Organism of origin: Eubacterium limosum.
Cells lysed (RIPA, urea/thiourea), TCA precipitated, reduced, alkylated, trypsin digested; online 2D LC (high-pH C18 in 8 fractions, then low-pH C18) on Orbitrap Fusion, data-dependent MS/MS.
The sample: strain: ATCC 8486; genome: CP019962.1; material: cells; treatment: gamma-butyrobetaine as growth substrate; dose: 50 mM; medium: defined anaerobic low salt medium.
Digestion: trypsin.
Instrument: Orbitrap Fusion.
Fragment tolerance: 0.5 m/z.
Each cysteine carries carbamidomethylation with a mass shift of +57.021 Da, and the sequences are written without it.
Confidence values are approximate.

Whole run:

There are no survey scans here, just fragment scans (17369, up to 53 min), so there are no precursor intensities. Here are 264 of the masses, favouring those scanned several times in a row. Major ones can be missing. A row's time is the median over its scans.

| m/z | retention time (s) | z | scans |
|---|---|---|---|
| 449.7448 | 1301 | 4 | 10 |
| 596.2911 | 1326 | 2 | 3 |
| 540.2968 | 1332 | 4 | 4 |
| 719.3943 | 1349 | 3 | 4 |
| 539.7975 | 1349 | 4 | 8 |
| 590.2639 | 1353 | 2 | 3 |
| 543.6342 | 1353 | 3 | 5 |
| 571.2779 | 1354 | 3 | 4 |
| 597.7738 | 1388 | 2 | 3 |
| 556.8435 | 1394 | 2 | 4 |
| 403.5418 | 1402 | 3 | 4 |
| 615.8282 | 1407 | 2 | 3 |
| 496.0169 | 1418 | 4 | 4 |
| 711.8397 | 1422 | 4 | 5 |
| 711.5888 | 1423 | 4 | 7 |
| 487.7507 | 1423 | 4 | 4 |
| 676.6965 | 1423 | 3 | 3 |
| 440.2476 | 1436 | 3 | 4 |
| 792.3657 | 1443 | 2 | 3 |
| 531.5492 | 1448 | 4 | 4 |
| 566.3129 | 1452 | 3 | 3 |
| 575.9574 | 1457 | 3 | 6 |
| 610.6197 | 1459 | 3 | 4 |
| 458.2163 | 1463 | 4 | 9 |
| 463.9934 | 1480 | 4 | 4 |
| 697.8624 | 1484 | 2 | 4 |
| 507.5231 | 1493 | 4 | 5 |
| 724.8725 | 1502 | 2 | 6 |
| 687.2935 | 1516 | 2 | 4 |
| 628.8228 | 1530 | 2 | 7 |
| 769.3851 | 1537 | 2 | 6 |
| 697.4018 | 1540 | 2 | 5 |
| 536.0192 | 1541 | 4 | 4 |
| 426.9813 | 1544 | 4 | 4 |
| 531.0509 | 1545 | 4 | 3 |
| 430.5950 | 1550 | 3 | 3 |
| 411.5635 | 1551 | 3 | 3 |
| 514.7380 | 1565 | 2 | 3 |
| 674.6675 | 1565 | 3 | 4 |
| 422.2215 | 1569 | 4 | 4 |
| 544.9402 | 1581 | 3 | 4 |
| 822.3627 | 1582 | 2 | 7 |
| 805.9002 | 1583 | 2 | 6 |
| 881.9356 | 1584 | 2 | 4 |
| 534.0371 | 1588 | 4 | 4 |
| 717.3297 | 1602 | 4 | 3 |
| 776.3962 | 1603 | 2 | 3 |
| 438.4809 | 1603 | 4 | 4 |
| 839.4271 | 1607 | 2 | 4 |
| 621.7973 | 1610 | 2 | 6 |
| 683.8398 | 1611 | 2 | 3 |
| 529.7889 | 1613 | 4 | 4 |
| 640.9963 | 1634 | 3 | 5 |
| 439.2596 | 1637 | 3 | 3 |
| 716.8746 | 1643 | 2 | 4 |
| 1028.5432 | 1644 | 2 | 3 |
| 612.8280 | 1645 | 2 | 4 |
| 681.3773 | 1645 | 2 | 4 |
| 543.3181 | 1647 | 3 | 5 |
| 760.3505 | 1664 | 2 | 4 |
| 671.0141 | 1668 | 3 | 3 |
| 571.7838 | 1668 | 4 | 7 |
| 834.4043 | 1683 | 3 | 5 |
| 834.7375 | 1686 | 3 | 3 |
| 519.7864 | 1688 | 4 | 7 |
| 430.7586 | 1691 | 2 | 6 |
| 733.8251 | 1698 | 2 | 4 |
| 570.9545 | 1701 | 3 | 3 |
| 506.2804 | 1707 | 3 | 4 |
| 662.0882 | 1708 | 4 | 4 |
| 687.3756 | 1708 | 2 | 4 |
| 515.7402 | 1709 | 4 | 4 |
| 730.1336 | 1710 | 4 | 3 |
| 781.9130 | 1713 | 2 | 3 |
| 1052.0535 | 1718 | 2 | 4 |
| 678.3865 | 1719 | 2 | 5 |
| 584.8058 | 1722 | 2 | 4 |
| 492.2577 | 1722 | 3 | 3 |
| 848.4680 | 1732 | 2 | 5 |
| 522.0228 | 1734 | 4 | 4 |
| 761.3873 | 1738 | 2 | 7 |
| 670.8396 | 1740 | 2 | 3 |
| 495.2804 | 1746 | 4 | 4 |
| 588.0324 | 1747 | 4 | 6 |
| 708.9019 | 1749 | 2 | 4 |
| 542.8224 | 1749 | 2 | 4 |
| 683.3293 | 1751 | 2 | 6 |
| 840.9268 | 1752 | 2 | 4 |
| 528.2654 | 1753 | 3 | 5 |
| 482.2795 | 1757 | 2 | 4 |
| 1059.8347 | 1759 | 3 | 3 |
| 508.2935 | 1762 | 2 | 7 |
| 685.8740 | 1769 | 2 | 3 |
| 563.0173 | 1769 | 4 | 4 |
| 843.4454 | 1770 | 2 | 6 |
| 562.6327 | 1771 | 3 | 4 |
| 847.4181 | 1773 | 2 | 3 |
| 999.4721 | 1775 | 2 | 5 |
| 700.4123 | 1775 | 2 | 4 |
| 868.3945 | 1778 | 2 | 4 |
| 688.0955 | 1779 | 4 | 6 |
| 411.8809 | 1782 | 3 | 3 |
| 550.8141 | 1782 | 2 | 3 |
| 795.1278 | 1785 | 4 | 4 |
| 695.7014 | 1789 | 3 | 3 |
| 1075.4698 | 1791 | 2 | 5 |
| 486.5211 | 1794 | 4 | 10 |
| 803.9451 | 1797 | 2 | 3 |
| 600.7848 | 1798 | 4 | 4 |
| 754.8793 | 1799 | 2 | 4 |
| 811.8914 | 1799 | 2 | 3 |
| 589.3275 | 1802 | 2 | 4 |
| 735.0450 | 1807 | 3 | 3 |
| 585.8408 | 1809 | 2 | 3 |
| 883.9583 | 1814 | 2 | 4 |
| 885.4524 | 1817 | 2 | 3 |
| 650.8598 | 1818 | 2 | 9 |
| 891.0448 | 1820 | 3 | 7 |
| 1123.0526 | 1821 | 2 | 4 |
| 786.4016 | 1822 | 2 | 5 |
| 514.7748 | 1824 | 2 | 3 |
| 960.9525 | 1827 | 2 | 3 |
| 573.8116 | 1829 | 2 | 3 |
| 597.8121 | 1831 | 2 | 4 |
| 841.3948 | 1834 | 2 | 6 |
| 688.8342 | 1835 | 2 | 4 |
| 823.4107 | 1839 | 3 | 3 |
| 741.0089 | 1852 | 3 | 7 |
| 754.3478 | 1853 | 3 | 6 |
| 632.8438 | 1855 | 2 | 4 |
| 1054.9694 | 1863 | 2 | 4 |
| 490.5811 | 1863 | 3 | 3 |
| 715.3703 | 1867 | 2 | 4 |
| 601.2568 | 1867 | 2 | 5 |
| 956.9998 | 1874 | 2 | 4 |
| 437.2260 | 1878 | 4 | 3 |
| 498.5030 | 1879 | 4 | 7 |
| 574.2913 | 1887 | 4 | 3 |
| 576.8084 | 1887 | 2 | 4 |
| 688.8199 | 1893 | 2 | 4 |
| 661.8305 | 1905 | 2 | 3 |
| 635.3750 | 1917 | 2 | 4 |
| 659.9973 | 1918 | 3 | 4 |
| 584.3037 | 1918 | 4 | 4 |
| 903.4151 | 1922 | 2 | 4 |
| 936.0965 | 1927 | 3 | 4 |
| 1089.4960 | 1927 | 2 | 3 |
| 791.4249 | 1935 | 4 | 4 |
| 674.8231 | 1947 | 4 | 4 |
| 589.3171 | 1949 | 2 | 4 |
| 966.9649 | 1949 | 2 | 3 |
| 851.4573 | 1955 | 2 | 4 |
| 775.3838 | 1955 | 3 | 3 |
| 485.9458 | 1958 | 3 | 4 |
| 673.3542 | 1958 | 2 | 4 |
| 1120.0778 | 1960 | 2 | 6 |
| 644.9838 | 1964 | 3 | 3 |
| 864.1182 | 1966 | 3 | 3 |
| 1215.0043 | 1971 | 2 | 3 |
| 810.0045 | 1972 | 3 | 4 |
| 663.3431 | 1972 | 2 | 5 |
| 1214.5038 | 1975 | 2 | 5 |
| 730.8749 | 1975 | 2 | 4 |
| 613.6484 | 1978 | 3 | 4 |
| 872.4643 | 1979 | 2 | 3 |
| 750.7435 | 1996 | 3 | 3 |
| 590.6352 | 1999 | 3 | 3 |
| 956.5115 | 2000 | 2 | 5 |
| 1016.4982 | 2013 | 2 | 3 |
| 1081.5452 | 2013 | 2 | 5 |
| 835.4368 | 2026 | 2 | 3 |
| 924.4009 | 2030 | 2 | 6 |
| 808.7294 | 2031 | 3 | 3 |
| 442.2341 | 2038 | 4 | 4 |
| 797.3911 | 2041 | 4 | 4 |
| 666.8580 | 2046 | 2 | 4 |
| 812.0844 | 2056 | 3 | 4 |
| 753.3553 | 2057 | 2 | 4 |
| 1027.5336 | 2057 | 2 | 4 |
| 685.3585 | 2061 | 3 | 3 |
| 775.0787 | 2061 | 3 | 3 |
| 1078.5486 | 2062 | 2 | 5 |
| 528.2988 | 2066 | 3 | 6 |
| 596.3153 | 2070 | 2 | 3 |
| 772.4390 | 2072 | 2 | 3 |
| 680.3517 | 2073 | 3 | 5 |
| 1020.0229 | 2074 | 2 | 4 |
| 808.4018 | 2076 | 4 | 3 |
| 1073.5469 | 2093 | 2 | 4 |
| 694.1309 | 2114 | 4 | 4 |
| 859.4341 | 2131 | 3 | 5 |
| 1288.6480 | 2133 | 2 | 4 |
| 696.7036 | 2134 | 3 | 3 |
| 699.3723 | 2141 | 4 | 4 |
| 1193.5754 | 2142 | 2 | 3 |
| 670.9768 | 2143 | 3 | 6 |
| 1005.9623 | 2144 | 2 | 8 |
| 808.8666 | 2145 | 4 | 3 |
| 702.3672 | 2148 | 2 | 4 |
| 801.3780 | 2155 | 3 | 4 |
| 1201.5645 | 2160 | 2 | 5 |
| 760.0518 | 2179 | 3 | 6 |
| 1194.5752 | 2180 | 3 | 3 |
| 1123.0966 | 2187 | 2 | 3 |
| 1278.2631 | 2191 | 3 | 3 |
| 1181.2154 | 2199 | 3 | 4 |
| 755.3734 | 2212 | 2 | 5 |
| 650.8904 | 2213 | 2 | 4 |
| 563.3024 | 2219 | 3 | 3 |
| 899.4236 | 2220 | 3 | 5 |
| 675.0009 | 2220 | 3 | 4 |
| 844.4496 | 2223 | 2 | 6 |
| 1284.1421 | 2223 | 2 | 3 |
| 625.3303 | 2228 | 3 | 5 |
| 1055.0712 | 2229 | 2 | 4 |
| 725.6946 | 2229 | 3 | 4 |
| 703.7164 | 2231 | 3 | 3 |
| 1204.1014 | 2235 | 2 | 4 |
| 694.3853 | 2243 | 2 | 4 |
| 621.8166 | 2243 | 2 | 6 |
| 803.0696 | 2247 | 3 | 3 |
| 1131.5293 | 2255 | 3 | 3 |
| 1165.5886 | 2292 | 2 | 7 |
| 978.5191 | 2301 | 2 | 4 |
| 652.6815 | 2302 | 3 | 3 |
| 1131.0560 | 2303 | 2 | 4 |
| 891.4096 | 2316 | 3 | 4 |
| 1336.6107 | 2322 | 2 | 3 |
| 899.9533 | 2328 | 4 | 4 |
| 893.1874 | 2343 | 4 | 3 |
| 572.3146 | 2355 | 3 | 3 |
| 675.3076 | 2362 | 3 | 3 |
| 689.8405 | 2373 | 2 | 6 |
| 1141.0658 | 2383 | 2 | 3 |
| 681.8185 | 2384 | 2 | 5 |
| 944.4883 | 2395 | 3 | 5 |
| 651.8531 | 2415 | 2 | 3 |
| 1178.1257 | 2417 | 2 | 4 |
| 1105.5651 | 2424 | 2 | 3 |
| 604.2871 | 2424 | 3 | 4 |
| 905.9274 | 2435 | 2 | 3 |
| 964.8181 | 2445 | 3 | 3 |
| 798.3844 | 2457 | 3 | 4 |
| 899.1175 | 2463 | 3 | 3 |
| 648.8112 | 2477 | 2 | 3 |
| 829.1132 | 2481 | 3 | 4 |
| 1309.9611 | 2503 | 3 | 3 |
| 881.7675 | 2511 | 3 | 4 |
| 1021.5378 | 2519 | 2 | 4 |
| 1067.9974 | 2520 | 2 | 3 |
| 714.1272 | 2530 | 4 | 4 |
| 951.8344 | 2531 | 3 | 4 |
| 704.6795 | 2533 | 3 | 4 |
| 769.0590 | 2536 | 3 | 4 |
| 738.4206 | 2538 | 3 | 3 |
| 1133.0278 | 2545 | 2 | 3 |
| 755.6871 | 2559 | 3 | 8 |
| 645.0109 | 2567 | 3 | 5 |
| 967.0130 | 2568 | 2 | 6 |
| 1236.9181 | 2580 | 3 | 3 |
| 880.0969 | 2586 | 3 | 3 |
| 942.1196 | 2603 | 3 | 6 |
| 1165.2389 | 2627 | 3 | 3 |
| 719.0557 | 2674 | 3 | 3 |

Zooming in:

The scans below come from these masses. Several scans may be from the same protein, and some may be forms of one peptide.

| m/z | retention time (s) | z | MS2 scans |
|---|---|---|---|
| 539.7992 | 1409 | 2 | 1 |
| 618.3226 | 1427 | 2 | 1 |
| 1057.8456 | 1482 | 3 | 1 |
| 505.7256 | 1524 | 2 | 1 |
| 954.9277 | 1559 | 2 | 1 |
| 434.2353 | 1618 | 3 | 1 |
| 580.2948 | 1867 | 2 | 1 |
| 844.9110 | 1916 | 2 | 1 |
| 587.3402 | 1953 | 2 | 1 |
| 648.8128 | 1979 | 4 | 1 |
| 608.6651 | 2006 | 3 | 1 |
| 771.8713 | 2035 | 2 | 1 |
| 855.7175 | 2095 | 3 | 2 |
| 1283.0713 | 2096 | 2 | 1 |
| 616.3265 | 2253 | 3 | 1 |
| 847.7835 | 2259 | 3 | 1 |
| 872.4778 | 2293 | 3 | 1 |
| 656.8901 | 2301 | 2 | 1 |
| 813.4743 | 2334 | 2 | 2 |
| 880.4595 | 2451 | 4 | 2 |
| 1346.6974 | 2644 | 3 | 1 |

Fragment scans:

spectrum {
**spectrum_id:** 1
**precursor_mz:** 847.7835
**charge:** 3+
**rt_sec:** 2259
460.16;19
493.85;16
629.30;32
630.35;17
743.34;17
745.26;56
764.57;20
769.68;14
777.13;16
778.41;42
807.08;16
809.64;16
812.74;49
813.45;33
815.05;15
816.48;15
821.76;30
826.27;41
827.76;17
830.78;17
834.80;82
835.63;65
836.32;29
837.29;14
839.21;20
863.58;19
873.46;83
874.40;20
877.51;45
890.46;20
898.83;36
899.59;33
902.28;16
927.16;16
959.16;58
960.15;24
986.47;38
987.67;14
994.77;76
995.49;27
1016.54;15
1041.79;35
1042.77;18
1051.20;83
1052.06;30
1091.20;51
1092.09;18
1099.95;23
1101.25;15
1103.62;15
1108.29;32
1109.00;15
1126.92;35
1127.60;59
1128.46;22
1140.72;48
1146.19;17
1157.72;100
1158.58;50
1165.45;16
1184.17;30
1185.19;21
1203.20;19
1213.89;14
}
Proposed sequence: NINVLAYSDDVHTLIGAGDLVVSR
Match probability: 0.99
Labelled peaks:
460.16	y4
493.85	y10++
745.26	y7
778.41	b14++
816.48	y8
834.80	b15++
863.58	b16++
873.46	y9
874.40	y9 iso1
877.51	y17++
898.83	b17++
959.16	y18++
986.47	y10
987.67	y10 iso1
994.77	y19++
1041.79	b20++
1051.20	y20++
1091.20	b21++
1140.72	b22++
1157.72	y22++
1184.17	b23++

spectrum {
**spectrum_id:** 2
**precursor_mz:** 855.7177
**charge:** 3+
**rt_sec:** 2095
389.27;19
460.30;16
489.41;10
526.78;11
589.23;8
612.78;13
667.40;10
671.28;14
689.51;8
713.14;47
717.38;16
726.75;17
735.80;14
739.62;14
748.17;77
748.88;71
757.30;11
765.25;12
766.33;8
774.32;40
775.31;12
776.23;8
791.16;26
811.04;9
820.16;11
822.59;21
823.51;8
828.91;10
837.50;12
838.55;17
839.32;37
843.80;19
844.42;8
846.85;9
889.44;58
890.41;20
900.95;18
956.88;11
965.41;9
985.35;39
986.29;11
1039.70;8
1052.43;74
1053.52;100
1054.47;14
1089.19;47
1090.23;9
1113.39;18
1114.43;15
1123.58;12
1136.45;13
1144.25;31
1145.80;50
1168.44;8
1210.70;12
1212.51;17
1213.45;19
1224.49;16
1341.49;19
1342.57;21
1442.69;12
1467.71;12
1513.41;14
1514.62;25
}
Proposed sequence: MELDFEGYQVETAYDGQEAIEK
Match probability: 0.99
Labelled peaks:
389.27	y3
460.30	y4
526.78	y9++
589.23	y5
612.78	y11++
671.28	b11++
717.38	y6
726.75	y13++
757.30	b13++ or y7-NH3
765.25	b6
774.32	y7
775.31	y7 iso1
791.16	y14++
839.32	b14++
889.44	y8
890.41	y8 iso1
900.95	y16++
965.41	y17++
985.35	b8
986.29	b8 iso1
1052.43	y9
1053.52	b18++
1089.19	b19++
1113.39	b9
1114.43	b9 iso1
1123.58	y10
1136.45	b20-H2O++
1145.80	b20++
1212.51	b10
1224.49	y11
1341.49	b11
1442.69	b12

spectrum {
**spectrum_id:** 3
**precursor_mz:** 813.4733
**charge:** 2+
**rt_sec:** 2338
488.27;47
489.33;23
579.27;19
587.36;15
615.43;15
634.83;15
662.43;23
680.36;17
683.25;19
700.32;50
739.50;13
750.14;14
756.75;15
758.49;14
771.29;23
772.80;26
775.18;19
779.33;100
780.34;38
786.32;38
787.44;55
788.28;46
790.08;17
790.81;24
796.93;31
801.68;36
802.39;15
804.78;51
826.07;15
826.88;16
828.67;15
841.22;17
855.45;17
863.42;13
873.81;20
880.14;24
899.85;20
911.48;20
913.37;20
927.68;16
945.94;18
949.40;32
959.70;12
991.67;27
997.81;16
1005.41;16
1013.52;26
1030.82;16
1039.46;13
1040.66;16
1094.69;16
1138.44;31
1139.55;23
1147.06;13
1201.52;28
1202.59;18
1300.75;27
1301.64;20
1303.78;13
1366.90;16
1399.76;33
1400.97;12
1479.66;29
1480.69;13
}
Proposed sequence: ILVVDDEAAIVDLIK
Match probability: 0.99
Labelled peaks:
488.27	y4
587.36	y5
683.25	y6-NH3
700.32	y6
771.29	y7
804.78	precursor-H2O++
855.45	b8
1039.46	b10
1138.44	b11
1139.55	b11 iso1
1201.52	y11
1202.59	y11 iso1
1300.75	y12
1301.64	y12 iso1
1399.76	y13
1479.66	b14
1480.69	b14 iso1

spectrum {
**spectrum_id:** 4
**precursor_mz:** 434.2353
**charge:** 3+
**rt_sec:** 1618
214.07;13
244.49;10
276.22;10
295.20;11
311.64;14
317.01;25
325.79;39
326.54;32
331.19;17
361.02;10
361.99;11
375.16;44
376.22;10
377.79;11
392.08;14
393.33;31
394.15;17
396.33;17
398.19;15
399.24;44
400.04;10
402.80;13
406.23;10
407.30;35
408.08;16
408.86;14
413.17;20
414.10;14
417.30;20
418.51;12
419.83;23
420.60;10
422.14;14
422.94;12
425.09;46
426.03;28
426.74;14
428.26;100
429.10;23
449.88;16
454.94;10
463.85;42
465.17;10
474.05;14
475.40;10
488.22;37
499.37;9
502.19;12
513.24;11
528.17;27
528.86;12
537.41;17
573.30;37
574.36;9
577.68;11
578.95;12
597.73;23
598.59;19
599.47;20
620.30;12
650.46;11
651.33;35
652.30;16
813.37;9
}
Proposed sequence: GVHIN(deam)GAYLVEK
Match probability: 0.65
Labelled peaks:
276.22	y2
325.79	b7++
361.99	y6++
375.16	y3
376.22	y3 iso1
407.30	b8++ or b4
428.26	precursor-H2O+++
463.85	b9++
488.22	y4
513.24	b10++
573.30	y10++
577.68	b11++
651.33	y5
652.30	y5 iso1
813.37	b8

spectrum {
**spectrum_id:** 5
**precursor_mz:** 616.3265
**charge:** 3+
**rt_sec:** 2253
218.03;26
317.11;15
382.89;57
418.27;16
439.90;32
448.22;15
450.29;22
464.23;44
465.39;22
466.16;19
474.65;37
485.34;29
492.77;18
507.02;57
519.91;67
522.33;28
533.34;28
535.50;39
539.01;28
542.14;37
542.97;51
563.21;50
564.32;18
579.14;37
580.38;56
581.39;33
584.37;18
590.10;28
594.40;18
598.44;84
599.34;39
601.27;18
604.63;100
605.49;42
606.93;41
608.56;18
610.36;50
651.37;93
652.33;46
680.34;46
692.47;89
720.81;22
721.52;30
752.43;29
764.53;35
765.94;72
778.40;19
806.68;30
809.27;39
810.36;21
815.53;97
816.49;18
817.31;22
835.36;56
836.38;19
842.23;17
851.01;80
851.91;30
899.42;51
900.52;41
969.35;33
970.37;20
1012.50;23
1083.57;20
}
Proposed sequence: LPDAEILFIGSQVGMEK
Match probability: 0.90
Labelled peaks:
418.27	y8++
450.29	b8++
464.23	y4
474.65	y9++
507.02	b9++
535.50	b10++
563.21	y5
564.32	y5 iso1
579.14	b11++
604.63	y11++
610.36	precursor-H2O+++
692.47	b13++
720.81	b14++
752.43	b7
778.40	y7
835.36	y8
836.38	y8 iso1
851.01	b16++
899.42	b8
1012.50	b9

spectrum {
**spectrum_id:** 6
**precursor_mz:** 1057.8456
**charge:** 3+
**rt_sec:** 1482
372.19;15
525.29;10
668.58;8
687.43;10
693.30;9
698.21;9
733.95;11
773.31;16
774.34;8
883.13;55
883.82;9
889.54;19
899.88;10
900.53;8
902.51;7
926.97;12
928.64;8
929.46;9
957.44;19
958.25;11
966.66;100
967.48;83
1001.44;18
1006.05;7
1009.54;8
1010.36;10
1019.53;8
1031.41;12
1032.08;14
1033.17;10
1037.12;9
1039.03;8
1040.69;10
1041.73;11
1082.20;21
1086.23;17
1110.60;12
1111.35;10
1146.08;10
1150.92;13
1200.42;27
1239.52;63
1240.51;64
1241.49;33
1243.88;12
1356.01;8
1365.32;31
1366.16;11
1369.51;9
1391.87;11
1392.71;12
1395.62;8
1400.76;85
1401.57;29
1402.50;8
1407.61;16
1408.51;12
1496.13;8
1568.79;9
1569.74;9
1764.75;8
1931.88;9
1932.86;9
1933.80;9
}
Proposed sequence: HVASASEQAQTEPAPVAEQPAAEVSNEAPQK
Match probability: 0.99
Labelled peaks:
372.19	y3
668.58	b13++
773.31	y7
774.34	y7 iso1
883.13	y17++
902.51	b18++
957.44	b19-H2O++
966.66	b19++
1001.44	y9
1006.05	b20-H2O++
1009.54	b10
1031.41	y20++
1082.20	y21++
1086.23	b22++
1110.60	b11
1146.08	y22++
1150.92	b23++
1200.42	b24++
1239.52	b12
1240.51	y12
1241.49	y12 iso1
1243.88	b25++
1356.01	b27-H2O++
1365.32	b27++
1400.76	b28++
1407.61	b14
1408.51	b14 iso1
1568.79	y15
1569.74	y15 iso1
1764.75	y17
1931.88	b19

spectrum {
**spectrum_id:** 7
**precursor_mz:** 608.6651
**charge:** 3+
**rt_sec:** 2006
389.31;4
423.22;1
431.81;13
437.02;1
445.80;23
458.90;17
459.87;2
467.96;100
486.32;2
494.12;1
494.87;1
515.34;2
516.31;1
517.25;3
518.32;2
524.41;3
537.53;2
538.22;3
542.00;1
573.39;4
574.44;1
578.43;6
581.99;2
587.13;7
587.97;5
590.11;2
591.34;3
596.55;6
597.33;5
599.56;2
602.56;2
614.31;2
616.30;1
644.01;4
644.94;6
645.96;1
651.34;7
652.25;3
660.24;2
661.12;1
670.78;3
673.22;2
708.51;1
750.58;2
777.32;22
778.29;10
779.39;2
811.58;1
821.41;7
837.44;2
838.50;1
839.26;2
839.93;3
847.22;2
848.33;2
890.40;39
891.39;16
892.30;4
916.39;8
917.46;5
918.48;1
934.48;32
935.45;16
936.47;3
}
Proposed sequence: KDQLEYIPSVIEYVK
Match probability: 0.99
Labelled peaks:
445.80	b7++
458.90	y8-H2O++
467.96	y8++
524.41	y9++
538.22	y4
614.31	b5
644.01	b11++
651.34	y5
652.25	y5 iso1
777.32	b6
778.29	b6 iso1
837.44	y7
838.50	y7 iso1
890.40	b7
891.39	b7 iso1
916.39	y8-H2O
917.46	y8-H2O iso1
934.48	y8
935.45	y8 iso1

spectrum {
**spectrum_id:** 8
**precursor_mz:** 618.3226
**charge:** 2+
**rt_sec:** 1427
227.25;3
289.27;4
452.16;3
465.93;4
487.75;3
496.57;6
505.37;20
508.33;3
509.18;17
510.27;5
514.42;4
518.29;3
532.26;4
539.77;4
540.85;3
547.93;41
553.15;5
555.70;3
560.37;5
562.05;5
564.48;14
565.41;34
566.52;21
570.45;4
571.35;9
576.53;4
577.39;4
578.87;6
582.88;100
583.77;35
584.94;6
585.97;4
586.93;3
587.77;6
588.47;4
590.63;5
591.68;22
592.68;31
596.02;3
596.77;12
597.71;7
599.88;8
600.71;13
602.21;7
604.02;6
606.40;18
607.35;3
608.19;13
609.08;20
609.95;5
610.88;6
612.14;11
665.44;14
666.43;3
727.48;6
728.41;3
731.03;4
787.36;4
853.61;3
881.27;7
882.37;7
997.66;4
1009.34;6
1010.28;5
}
Proposed sequence: LIQSEGVGYNR
Match probability: 0.99
Labelled peaks:
227.25	b2
289.27	y2
452.16	y3
505.37	y9++
509.18	y4
510.27	y4 iso1
571.35	b5
608.19	y5
609.08	precursor-H2O++
665.44	y6
666.43	y6 iso1
727.48	b7
728.41	b7 iso1
881.27	y8
1009.34	y9

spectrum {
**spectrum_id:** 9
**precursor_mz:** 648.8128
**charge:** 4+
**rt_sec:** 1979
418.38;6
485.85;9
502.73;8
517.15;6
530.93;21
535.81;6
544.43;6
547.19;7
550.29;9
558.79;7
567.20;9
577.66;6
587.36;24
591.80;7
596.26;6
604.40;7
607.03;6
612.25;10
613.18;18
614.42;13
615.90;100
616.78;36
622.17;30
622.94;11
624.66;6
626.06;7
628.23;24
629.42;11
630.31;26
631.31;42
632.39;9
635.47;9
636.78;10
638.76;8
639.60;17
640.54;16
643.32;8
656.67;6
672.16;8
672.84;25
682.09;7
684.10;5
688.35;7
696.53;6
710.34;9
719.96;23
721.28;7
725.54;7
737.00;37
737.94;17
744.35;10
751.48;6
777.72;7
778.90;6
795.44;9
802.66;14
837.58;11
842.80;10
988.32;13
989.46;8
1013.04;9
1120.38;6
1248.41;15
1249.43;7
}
Proposed sequence: not identified

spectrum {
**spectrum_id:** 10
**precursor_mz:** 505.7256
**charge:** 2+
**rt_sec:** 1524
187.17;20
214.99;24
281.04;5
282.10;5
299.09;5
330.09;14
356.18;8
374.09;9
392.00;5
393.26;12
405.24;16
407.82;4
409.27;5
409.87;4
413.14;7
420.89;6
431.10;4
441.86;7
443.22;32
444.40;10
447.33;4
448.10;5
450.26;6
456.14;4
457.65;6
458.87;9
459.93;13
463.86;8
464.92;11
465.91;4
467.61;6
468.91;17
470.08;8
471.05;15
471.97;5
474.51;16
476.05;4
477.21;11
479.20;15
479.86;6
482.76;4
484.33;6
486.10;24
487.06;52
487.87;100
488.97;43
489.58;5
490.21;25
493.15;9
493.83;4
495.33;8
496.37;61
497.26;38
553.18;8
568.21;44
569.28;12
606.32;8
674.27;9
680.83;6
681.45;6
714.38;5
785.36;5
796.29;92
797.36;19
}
Proposed sequence: DVDLYDDR
Match probability: 0.99
Labelled peaks:
187.17	a2
214.99	b2
330.09	b3
405.24	y3
443.22	b4
444.40	b4 iso1
496.37	precursor-H2O++
568.21	y4
569.28	y4 iso1
606.32	b5
796.29	y6
797.36	y6 iso1

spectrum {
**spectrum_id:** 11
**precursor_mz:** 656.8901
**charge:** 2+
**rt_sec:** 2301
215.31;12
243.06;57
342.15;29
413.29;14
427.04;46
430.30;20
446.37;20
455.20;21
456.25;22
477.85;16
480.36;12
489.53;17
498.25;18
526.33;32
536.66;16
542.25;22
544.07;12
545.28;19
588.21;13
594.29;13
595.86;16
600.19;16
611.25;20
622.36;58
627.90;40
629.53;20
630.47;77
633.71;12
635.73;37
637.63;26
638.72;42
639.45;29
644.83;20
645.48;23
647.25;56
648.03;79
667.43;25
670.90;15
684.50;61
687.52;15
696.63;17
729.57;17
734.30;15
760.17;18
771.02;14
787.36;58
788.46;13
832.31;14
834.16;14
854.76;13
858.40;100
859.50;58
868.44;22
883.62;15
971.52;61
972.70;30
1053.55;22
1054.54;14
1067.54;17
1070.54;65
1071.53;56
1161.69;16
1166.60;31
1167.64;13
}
Proposed sequence: IEVIAEIDGLLK
Match probability: 0.99
Labelled peaks:
243.06	b2
342.15	b3
430.30	y4
455.20	b4
498.25	a5
526.33	b5
545.28	y5
648.03	precursor-H2O++
787.36	y7
788.46	y7 iso1
858.40	y8
859.50	y8 iso1
971.52	y9
972.70	y9 iso1
1053.55	b10
1054.54	b10 iso1
1070.54	y10
1071.53	y10 iso1
1166.60	b11
1167.64	b11 iso1

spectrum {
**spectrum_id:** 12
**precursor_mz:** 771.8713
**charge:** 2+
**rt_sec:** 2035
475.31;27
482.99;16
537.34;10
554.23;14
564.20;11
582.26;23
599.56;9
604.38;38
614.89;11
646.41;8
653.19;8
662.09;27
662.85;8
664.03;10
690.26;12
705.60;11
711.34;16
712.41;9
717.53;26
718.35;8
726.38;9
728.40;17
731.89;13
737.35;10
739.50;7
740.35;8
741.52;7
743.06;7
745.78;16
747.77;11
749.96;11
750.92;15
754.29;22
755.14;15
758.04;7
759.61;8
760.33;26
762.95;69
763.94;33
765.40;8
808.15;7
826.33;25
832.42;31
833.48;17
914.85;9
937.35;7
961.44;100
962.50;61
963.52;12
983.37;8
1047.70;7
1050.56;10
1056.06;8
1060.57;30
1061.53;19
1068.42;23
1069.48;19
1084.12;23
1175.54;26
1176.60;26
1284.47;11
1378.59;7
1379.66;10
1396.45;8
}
Proposed sequence: YGFDVEDLETNIK
Match probability: 0.99
Labelled peaks:
475.31	y4
554.23	a5
564.20	b5-H2O
582.26	b5
604.38	y5
662.09	y11++
711.34	b6
712.41	b6 iso1
717.53	y6
718.35	y6 iso1
762.95	precursor-H2O++
826.33	b7
832.42	y7
833.48	y7 iso1
961.44	y8
962.50	y8 iso1
1060.57	y9
1061.53	y9 iso1
1068.42	b9
1069.48	b9 iso1
1175.54	y10
1378.59	b12-H2O
1379.66	y12

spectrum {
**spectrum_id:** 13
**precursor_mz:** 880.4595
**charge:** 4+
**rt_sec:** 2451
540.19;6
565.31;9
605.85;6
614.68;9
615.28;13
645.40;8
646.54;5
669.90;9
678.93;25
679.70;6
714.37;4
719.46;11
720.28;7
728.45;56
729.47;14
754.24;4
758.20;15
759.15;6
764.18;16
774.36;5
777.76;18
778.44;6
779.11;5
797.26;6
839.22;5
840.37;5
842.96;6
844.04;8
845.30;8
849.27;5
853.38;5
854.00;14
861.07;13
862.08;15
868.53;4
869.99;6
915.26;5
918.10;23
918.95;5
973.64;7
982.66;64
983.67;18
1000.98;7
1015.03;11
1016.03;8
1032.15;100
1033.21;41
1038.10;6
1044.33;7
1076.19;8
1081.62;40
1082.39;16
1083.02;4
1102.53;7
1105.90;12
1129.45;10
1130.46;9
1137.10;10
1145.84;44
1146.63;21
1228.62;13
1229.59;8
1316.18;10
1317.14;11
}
Proposed sequence: unidentified

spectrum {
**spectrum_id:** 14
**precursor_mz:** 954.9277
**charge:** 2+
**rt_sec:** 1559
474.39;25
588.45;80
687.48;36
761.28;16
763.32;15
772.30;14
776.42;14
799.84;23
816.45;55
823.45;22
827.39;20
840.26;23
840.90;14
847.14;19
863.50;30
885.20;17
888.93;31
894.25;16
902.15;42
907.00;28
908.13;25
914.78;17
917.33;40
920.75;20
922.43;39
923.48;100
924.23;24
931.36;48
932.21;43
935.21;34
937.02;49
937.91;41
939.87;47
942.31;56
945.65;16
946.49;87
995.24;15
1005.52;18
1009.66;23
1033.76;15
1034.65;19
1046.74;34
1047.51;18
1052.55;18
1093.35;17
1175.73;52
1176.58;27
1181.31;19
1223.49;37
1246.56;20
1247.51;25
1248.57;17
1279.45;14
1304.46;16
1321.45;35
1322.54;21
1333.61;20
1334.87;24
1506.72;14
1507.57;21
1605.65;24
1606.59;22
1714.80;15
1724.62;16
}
Proposed sequence: VMEESSAETEEVNAVER
Match probability: 0.99
Labelled peaks:
474.39	y4
588.45	y5
687.48	y6
816.45	y7
840.26	y15++
863.50	b8
945.65	y8
1046.74	y9
1175.73	y10
1176.58	y10 iso1
1246.56	y11
1321.45	b12
1322.54	b12 iso1
1333.61	y12
1506.72	b14
1605.65	b15
1606.59	b15 iso1

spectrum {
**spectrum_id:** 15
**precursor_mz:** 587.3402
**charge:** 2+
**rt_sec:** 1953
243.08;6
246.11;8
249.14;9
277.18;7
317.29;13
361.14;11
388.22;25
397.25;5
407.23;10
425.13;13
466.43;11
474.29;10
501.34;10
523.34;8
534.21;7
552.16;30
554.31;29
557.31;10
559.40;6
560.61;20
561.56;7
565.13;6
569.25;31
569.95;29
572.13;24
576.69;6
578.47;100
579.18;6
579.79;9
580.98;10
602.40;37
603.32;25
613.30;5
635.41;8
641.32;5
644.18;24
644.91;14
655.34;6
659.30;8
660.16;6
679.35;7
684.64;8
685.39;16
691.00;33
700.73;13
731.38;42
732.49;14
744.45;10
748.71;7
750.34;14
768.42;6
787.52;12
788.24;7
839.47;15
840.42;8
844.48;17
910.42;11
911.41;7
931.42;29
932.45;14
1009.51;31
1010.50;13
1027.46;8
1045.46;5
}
Proposed sequence: ELSLETLAAVK
Match probability: 0.99
Labelled peaks:
243.08	b2
246.11	y2
317.29	y3
388.22	y4
425.13	b4-H2O
466.43	y9++
501.34	y5
554.31	b5-H2O
572.13	b5
578.47	precursor-H2O++
602.40	y6
655.34	b6-H2O
731.38	y7
732.49	y7 iso1
768.42	b7-H2O
839.47	b8-H2O
840.42	b8-H2O iso1
844.48	y8
910.42	b9-H2O
911.41	b9-H2O iso1
931.42	y9
932.45	y9 iso1
1009.51	b10-H2O
1010.50	b10-H2O iso1
1027.46	b10

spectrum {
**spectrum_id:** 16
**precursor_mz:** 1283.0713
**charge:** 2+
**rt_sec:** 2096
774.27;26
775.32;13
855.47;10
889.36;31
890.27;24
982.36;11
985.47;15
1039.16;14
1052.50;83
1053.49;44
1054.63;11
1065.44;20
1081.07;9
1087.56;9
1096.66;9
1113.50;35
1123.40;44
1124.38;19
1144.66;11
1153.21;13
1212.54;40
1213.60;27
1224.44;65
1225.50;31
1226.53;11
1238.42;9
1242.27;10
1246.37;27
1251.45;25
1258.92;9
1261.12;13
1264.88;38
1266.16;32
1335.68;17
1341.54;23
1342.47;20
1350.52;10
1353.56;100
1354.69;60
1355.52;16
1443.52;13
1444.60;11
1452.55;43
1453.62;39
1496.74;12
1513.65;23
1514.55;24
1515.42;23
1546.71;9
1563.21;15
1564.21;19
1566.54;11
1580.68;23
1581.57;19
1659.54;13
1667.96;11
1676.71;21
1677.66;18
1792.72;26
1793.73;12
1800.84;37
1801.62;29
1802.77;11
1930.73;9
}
Same neutral mass as scan 2, in a different charge state and at about the same time. Shared peaks include scan 2's b9, b10, b11, y7, y8, y9, y10 and y11.
Proposed sequence: MELDFEGYQVETAYDGQEAIEK
Match probability: 0.99
Labelled peaks:
774.27	y7
775.32	y7 iso1
889.36	y8
985.47	b8
1039.16	y18++
1052.50	y9
1053.49	y9 iso1
1096.66	y19++
1113.50	b9
1123.40	y10
1124.38	y10 iso1
1153.21	y20++
1212.54	b10
1213.60	b10 iso1
1224.44	y11
1225.50	y11 iso1
1341.54	b11
1342.47	b11 iso1
1353.56	y12
1354.69	y12 iso1
1452.55	y13
1453.62	y13 iso1
1513.65	b13
1514.55	b13 iso1
1580.68	y14
1581.57	y14 iso1
1659.54	b14-NH3
1676.71	b14
1677.66	b14 iso1
1800.84	y16

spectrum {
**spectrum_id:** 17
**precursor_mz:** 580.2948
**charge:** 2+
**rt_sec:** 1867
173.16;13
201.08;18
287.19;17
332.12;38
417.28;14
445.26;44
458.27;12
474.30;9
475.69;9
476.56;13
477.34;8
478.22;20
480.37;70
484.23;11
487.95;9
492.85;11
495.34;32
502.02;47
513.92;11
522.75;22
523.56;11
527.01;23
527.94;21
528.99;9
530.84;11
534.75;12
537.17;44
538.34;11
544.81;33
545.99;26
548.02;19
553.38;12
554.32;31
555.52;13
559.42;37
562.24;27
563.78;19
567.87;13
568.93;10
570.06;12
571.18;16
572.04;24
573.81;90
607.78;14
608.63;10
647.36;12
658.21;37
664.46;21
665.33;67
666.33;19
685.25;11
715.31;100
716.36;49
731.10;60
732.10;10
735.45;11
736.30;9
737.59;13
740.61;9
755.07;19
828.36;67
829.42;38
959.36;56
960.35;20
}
Proposed sequence: SLMLGYSFNK
Match probability: 0.99
Labelled peaks:
173.16	a2
201.08	b2
332.12	b3
417.28	a4
445.26	b4
478.22	y4-NH3
480.37	y8++
484.23	b5-H2O
495.34	y4
537.17	y9++
571.18	precursor-H2O++
647.36	b6-H2O
658.21	y5
665.33	b6
666.33	b6 iso1
715.31	y6
716.36	y6 iso1
828.36	y7
829.42	y7 iso1
959.36	y8
960.35	y8 iso1

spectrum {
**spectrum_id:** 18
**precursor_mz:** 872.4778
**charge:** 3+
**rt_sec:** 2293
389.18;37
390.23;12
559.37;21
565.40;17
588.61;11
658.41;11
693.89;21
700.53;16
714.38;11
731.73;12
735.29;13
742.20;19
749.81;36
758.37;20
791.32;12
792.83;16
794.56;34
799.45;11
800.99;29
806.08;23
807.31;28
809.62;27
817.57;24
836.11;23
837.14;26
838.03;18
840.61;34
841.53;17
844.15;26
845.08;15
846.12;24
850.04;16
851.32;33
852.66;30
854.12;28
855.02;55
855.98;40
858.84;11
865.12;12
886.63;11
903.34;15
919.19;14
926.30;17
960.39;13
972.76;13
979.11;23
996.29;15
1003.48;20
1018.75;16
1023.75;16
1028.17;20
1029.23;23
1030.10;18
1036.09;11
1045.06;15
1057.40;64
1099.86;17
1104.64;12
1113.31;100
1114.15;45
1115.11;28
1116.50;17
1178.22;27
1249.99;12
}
Proposed sequence: no peptide assigned

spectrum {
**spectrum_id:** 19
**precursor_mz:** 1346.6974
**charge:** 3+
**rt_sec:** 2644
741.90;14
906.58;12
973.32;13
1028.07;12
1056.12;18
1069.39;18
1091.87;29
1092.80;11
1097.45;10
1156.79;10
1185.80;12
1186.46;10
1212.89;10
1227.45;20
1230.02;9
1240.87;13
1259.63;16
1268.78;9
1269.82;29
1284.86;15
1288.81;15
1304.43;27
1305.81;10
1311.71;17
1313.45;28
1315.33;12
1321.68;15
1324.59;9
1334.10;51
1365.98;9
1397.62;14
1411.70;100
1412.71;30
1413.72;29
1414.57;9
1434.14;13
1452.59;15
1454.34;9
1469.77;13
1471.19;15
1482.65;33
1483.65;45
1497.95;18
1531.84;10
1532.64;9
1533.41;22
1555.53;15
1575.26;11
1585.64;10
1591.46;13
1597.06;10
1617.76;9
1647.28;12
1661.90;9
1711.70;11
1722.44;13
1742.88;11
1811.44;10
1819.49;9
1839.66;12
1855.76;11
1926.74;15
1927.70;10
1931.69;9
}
Proposed sequence: GEIMDQEAVAQALLDGTIAGAGIDTLAPEPFTLDN(deam)PILR with an M+1 precursor
Match probability: 0.50
Competing matches: GEIMDQEAVAQALLDGTIAGAGIDTLAPEPFTLDNPILR with an M+2 precursor (0.35)
Labelled peaks (top candidate):
973.32	b9
1056.12	y20++
1091.87	y21++
1186.46	y10
1227.45	y24++
1268.78	b26-H2O++
1284.86	y25++
1313.45	b27++
1397.62	y27++
1452.59	b14-NH3
1469.77	b14
1483.65	y13
1617.76	y32++
1742.88	b17
1855.76	b18
1926.74	b19
1927.70	b19 iso1

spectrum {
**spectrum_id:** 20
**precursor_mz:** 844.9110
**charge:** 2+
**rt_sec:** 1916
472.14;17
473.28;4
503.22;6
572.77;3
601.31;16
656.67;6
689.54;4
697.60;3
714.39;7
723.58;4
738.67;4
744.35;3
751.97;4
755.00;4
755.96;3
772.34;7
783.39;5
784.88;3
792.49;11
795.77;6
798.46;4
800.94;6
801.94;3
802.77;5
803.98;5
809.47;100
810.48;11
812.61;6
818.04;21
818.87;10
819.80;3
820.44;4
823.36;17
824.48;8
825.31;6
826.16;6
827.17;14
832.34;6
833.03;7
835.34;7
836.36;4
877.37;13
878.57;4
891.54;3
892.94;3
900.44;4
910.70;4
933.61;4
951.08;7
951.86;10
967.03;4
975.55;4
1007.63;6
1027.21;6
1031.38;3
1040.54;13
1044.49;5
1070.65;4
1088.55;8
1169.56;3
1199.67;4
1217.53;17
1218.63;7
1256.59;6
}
Proposed sequence: VYGLSEYYIEPEAR
Match probability: 0.99
Labelled peaks:
472.14	y4
473.28	y4 iso1
601.31	y5
714.39	y6
877.37	y7
975.55	b8
1040.54	y8
1088.55	b9
1169.56	y9
1199.67	b10-H2O
1217.53	b10
1218.63	b10 iso1
1256.59	y10

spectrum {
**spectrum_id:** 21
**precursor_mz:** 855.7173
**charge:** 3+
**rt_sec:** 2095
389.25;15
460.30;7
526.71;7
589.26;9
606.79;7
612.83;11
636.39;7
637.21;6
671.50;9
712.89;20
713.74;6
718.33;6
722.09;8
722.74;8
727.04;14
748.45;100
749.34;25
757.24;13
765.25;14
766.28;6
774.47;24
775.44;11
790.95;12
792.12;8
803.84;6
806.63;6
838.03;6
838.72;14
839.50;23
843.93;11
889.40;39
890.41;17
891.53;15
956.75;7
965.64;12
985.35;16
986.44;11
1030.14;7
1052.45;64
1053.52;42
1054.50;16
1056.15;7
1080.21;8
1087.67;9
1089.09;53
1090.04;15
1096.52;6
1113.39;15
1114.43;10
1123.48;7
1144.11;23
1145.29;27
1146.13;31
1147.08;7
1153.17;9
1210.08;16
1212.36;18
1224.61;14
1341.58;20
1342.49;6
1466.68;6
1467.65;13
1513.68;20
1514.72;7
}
Same precursor as scan 2 and at about the same time. The peaks in common include scan 2's y9, y9++, y10, y11, y11++, y13++, y14++ and y17++.
Proposed sequence: MELDFEGYQVETAYDGQEAIEK
Match probability: 0.99
Labelled peaks:
389.25	y3
460.30	y4
526.71	y9++
589.26	y5
606.79	b10++
612.83	y11++
636.39	b5
671.50	b11++
712.89	b12-H2O++
722.09	b12++
727.04	y13++
748.45	b13-H2O++
757.24	b13++
765.25	b6
766.28	b6 iso1
774.47	y7
775.44	y7 iso1
790.95	y14++
838.72	b14++
889.40	y8
890.41	y8 iso1
965.64	y17++
985.35	b8
986.44	b8 iso1
1030.14	y18-H2O++
1052.45	y9
1087.67	y19-H2O++
1089.09	b19++
1113.39	b9
1114.43	b9 iso1
1123.48	y10
1144.11	y20-H2O++
1153.17	y20++
1210.08	b21++
1212.36	b10
1224.61	y11
1341.58	b11
1342.49	b11 iso1
1513.68	b13
1514.72	b13 iso1

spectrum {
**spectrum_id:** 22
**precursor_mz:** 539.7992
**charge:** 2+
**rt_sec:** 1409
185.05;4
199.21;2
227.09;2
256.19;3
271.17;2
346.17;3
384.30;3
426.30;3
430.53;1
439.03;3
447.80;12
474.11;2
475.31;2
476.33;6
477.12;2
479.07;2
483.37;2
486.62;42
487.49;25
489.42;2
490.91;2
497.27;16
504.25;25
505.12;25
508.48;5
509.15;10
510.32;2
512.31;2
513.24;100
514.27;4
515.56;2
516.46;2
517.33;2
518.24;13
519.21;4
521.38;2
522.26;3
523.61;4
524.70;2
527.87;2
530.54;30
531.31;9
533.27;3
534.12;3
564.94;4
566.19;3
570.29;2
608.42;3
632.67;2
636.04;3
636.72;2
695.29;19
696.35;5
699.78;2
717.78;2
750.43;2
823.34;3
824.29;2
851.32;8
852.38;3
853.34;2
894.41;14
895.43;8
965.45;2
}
Proposed sequence: LAAQSVYGAAK
Match probability: 0.99
Labelled peaks:
185.05	b2
256.19	b3
346.17	y4
384.30	b4
447.80	y9++
509.15	y5
510.32	y5 iso1
530.54	precursor-H2O++
570.29	b6
608.42	y6
695.29	y7
696.35	y7 iso1
823.34	y8
824.29	y8 iso1
894.41	y9
895.43	y9 iso1

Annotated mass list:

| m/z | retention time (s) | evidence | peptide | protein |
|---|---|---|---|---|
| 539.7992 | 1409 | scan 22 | LAAQSVYGAAK | proC |
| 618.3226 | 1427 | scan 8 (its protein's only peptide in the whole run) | LIQSEGVGYNR | NAD(P)-dependent oxidoreductase (A0ABT5UIZ1) (rests on one peptide) |
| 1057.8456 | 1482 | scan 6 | HVASASEQAQTEPAPVAEQPAAEVSNEAPQK | AAA domain (Dynein-related subfamily) (A0AAC9W379) |
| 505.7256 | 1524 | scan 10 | DVDLYDDR | AAA domain (Dynein-related subfamily) (A0AAC9W379) |
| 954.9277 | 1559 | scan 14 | VMEESSAETEEVNAVER | AAA domain (Dynein-related subfamily) (A0AAC9W379) |
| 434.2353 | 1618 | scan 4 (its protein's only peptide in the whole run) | GVHIN(deam)GAYLVEK (uncertain) | Siphovirus Gp157 family protein (A0AAC9W3H2), if the peptide is right (rests on one peptide) |
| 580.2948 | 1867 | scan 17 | SLMLGYSFNK | ATP-binding protein (A0AAC9W376) |
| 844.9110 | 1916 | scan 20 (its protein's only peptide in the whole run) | VYGLSEYYIEPEAR | PLP-dependent aminotransferase family protein (A0ABT5UWX4) (rests on one peptide) |
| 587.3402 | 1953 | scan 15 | ELSLETLAAVK | murG |
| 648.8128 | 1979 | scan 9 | unknown | - |
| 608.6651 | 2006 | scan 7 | KDQLEYIPSVIEYVK | ATP-binding protein (A0AAC9W376) |
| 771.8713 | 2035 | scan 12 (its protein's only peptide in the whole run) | YGFDVEDLETNIK | GTP pyrophosphokinase (A0AAC9W2Y9) (rests on one peptide) |
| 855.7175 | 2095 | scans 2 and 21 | MELDFEGYQVETAYDGQEAIEK | Stage 0 sporulation protein A homolog (A0AAC9W3T0) |
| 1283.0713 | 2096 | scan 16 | MELDFEGYQVETAYDGQEAIEK | Stage 0 sporulation protein A homolog (A0AAC9W3T0) |
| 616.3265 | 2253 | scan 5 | LPDAEILFIGSQVGMEK | murG |
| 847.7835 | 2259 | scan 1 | NINVLAYSDDVHTLIGAGDLVVSR | murG |
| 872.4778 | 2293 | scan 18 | unknown | - |
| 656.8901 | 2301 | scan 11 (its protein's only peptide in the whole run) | IEVIAEIDGLLK | Molybdopterin molybdenumtransferase (A0AAC9QXK3) (rests on one peptide) |
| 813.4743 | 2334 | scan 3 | ILVVDDEAAIVDLIK | Stage 0 sporulation protein A homolog (A0AAC9W3T0) |
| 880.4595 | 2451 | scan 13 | unknown | - |
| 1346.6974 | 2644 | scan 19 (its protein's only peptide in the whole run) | GEIMDQEAVAQALLDGTIAGAGIDTLAPEPFTLDN(deam)PILR with an M+1 precursor (uncertain) | NAD(P)-dependent oxidoreductase (A0ABT5UIZ1) (rests on one peptide) |

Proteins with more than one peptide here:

- Scans 1, 5 and 15: 3 peptides of UDP-N-acetylglucosamine--N-acetylmuramyl-(pentapeptide) pyrophosphoryl-undecaprenol N-acetylglucosamine transferase (murG, A0AAC9W4V4). These scans cover residues 28-44, 65-75 and 248-271 of its 368 residues.
- Scans 2, 3, 16 and 21: 2 peptides of Stage 0 sporulation protein A homolog (B2M23_14090, A0AAC9W3T0). These scans cover residues 5-41 of its 228 residues.
- Scans 6, 10 and 14: 3 peptides of AAA domain (Dynein-related subfamily) (B2M23_13105, A0AAC9W379). These scans cover residues 431-438, 558-588 and 604-620 of its 1001 residues.
- Scans 7 and 17: 2 peptides of ATP-binding protein (B2M23_10570, A0AAC9W376). These scans cover residues 65-74 and 278-292 of its 439 residues.
- Scans 8 and 19: 2 peptides of NAD(P)-dependent oxidoreductase (PTZ04_00385, A0ABT5UIZ1). These scans cover residues 69-79 and 240-278 of its 329 residues.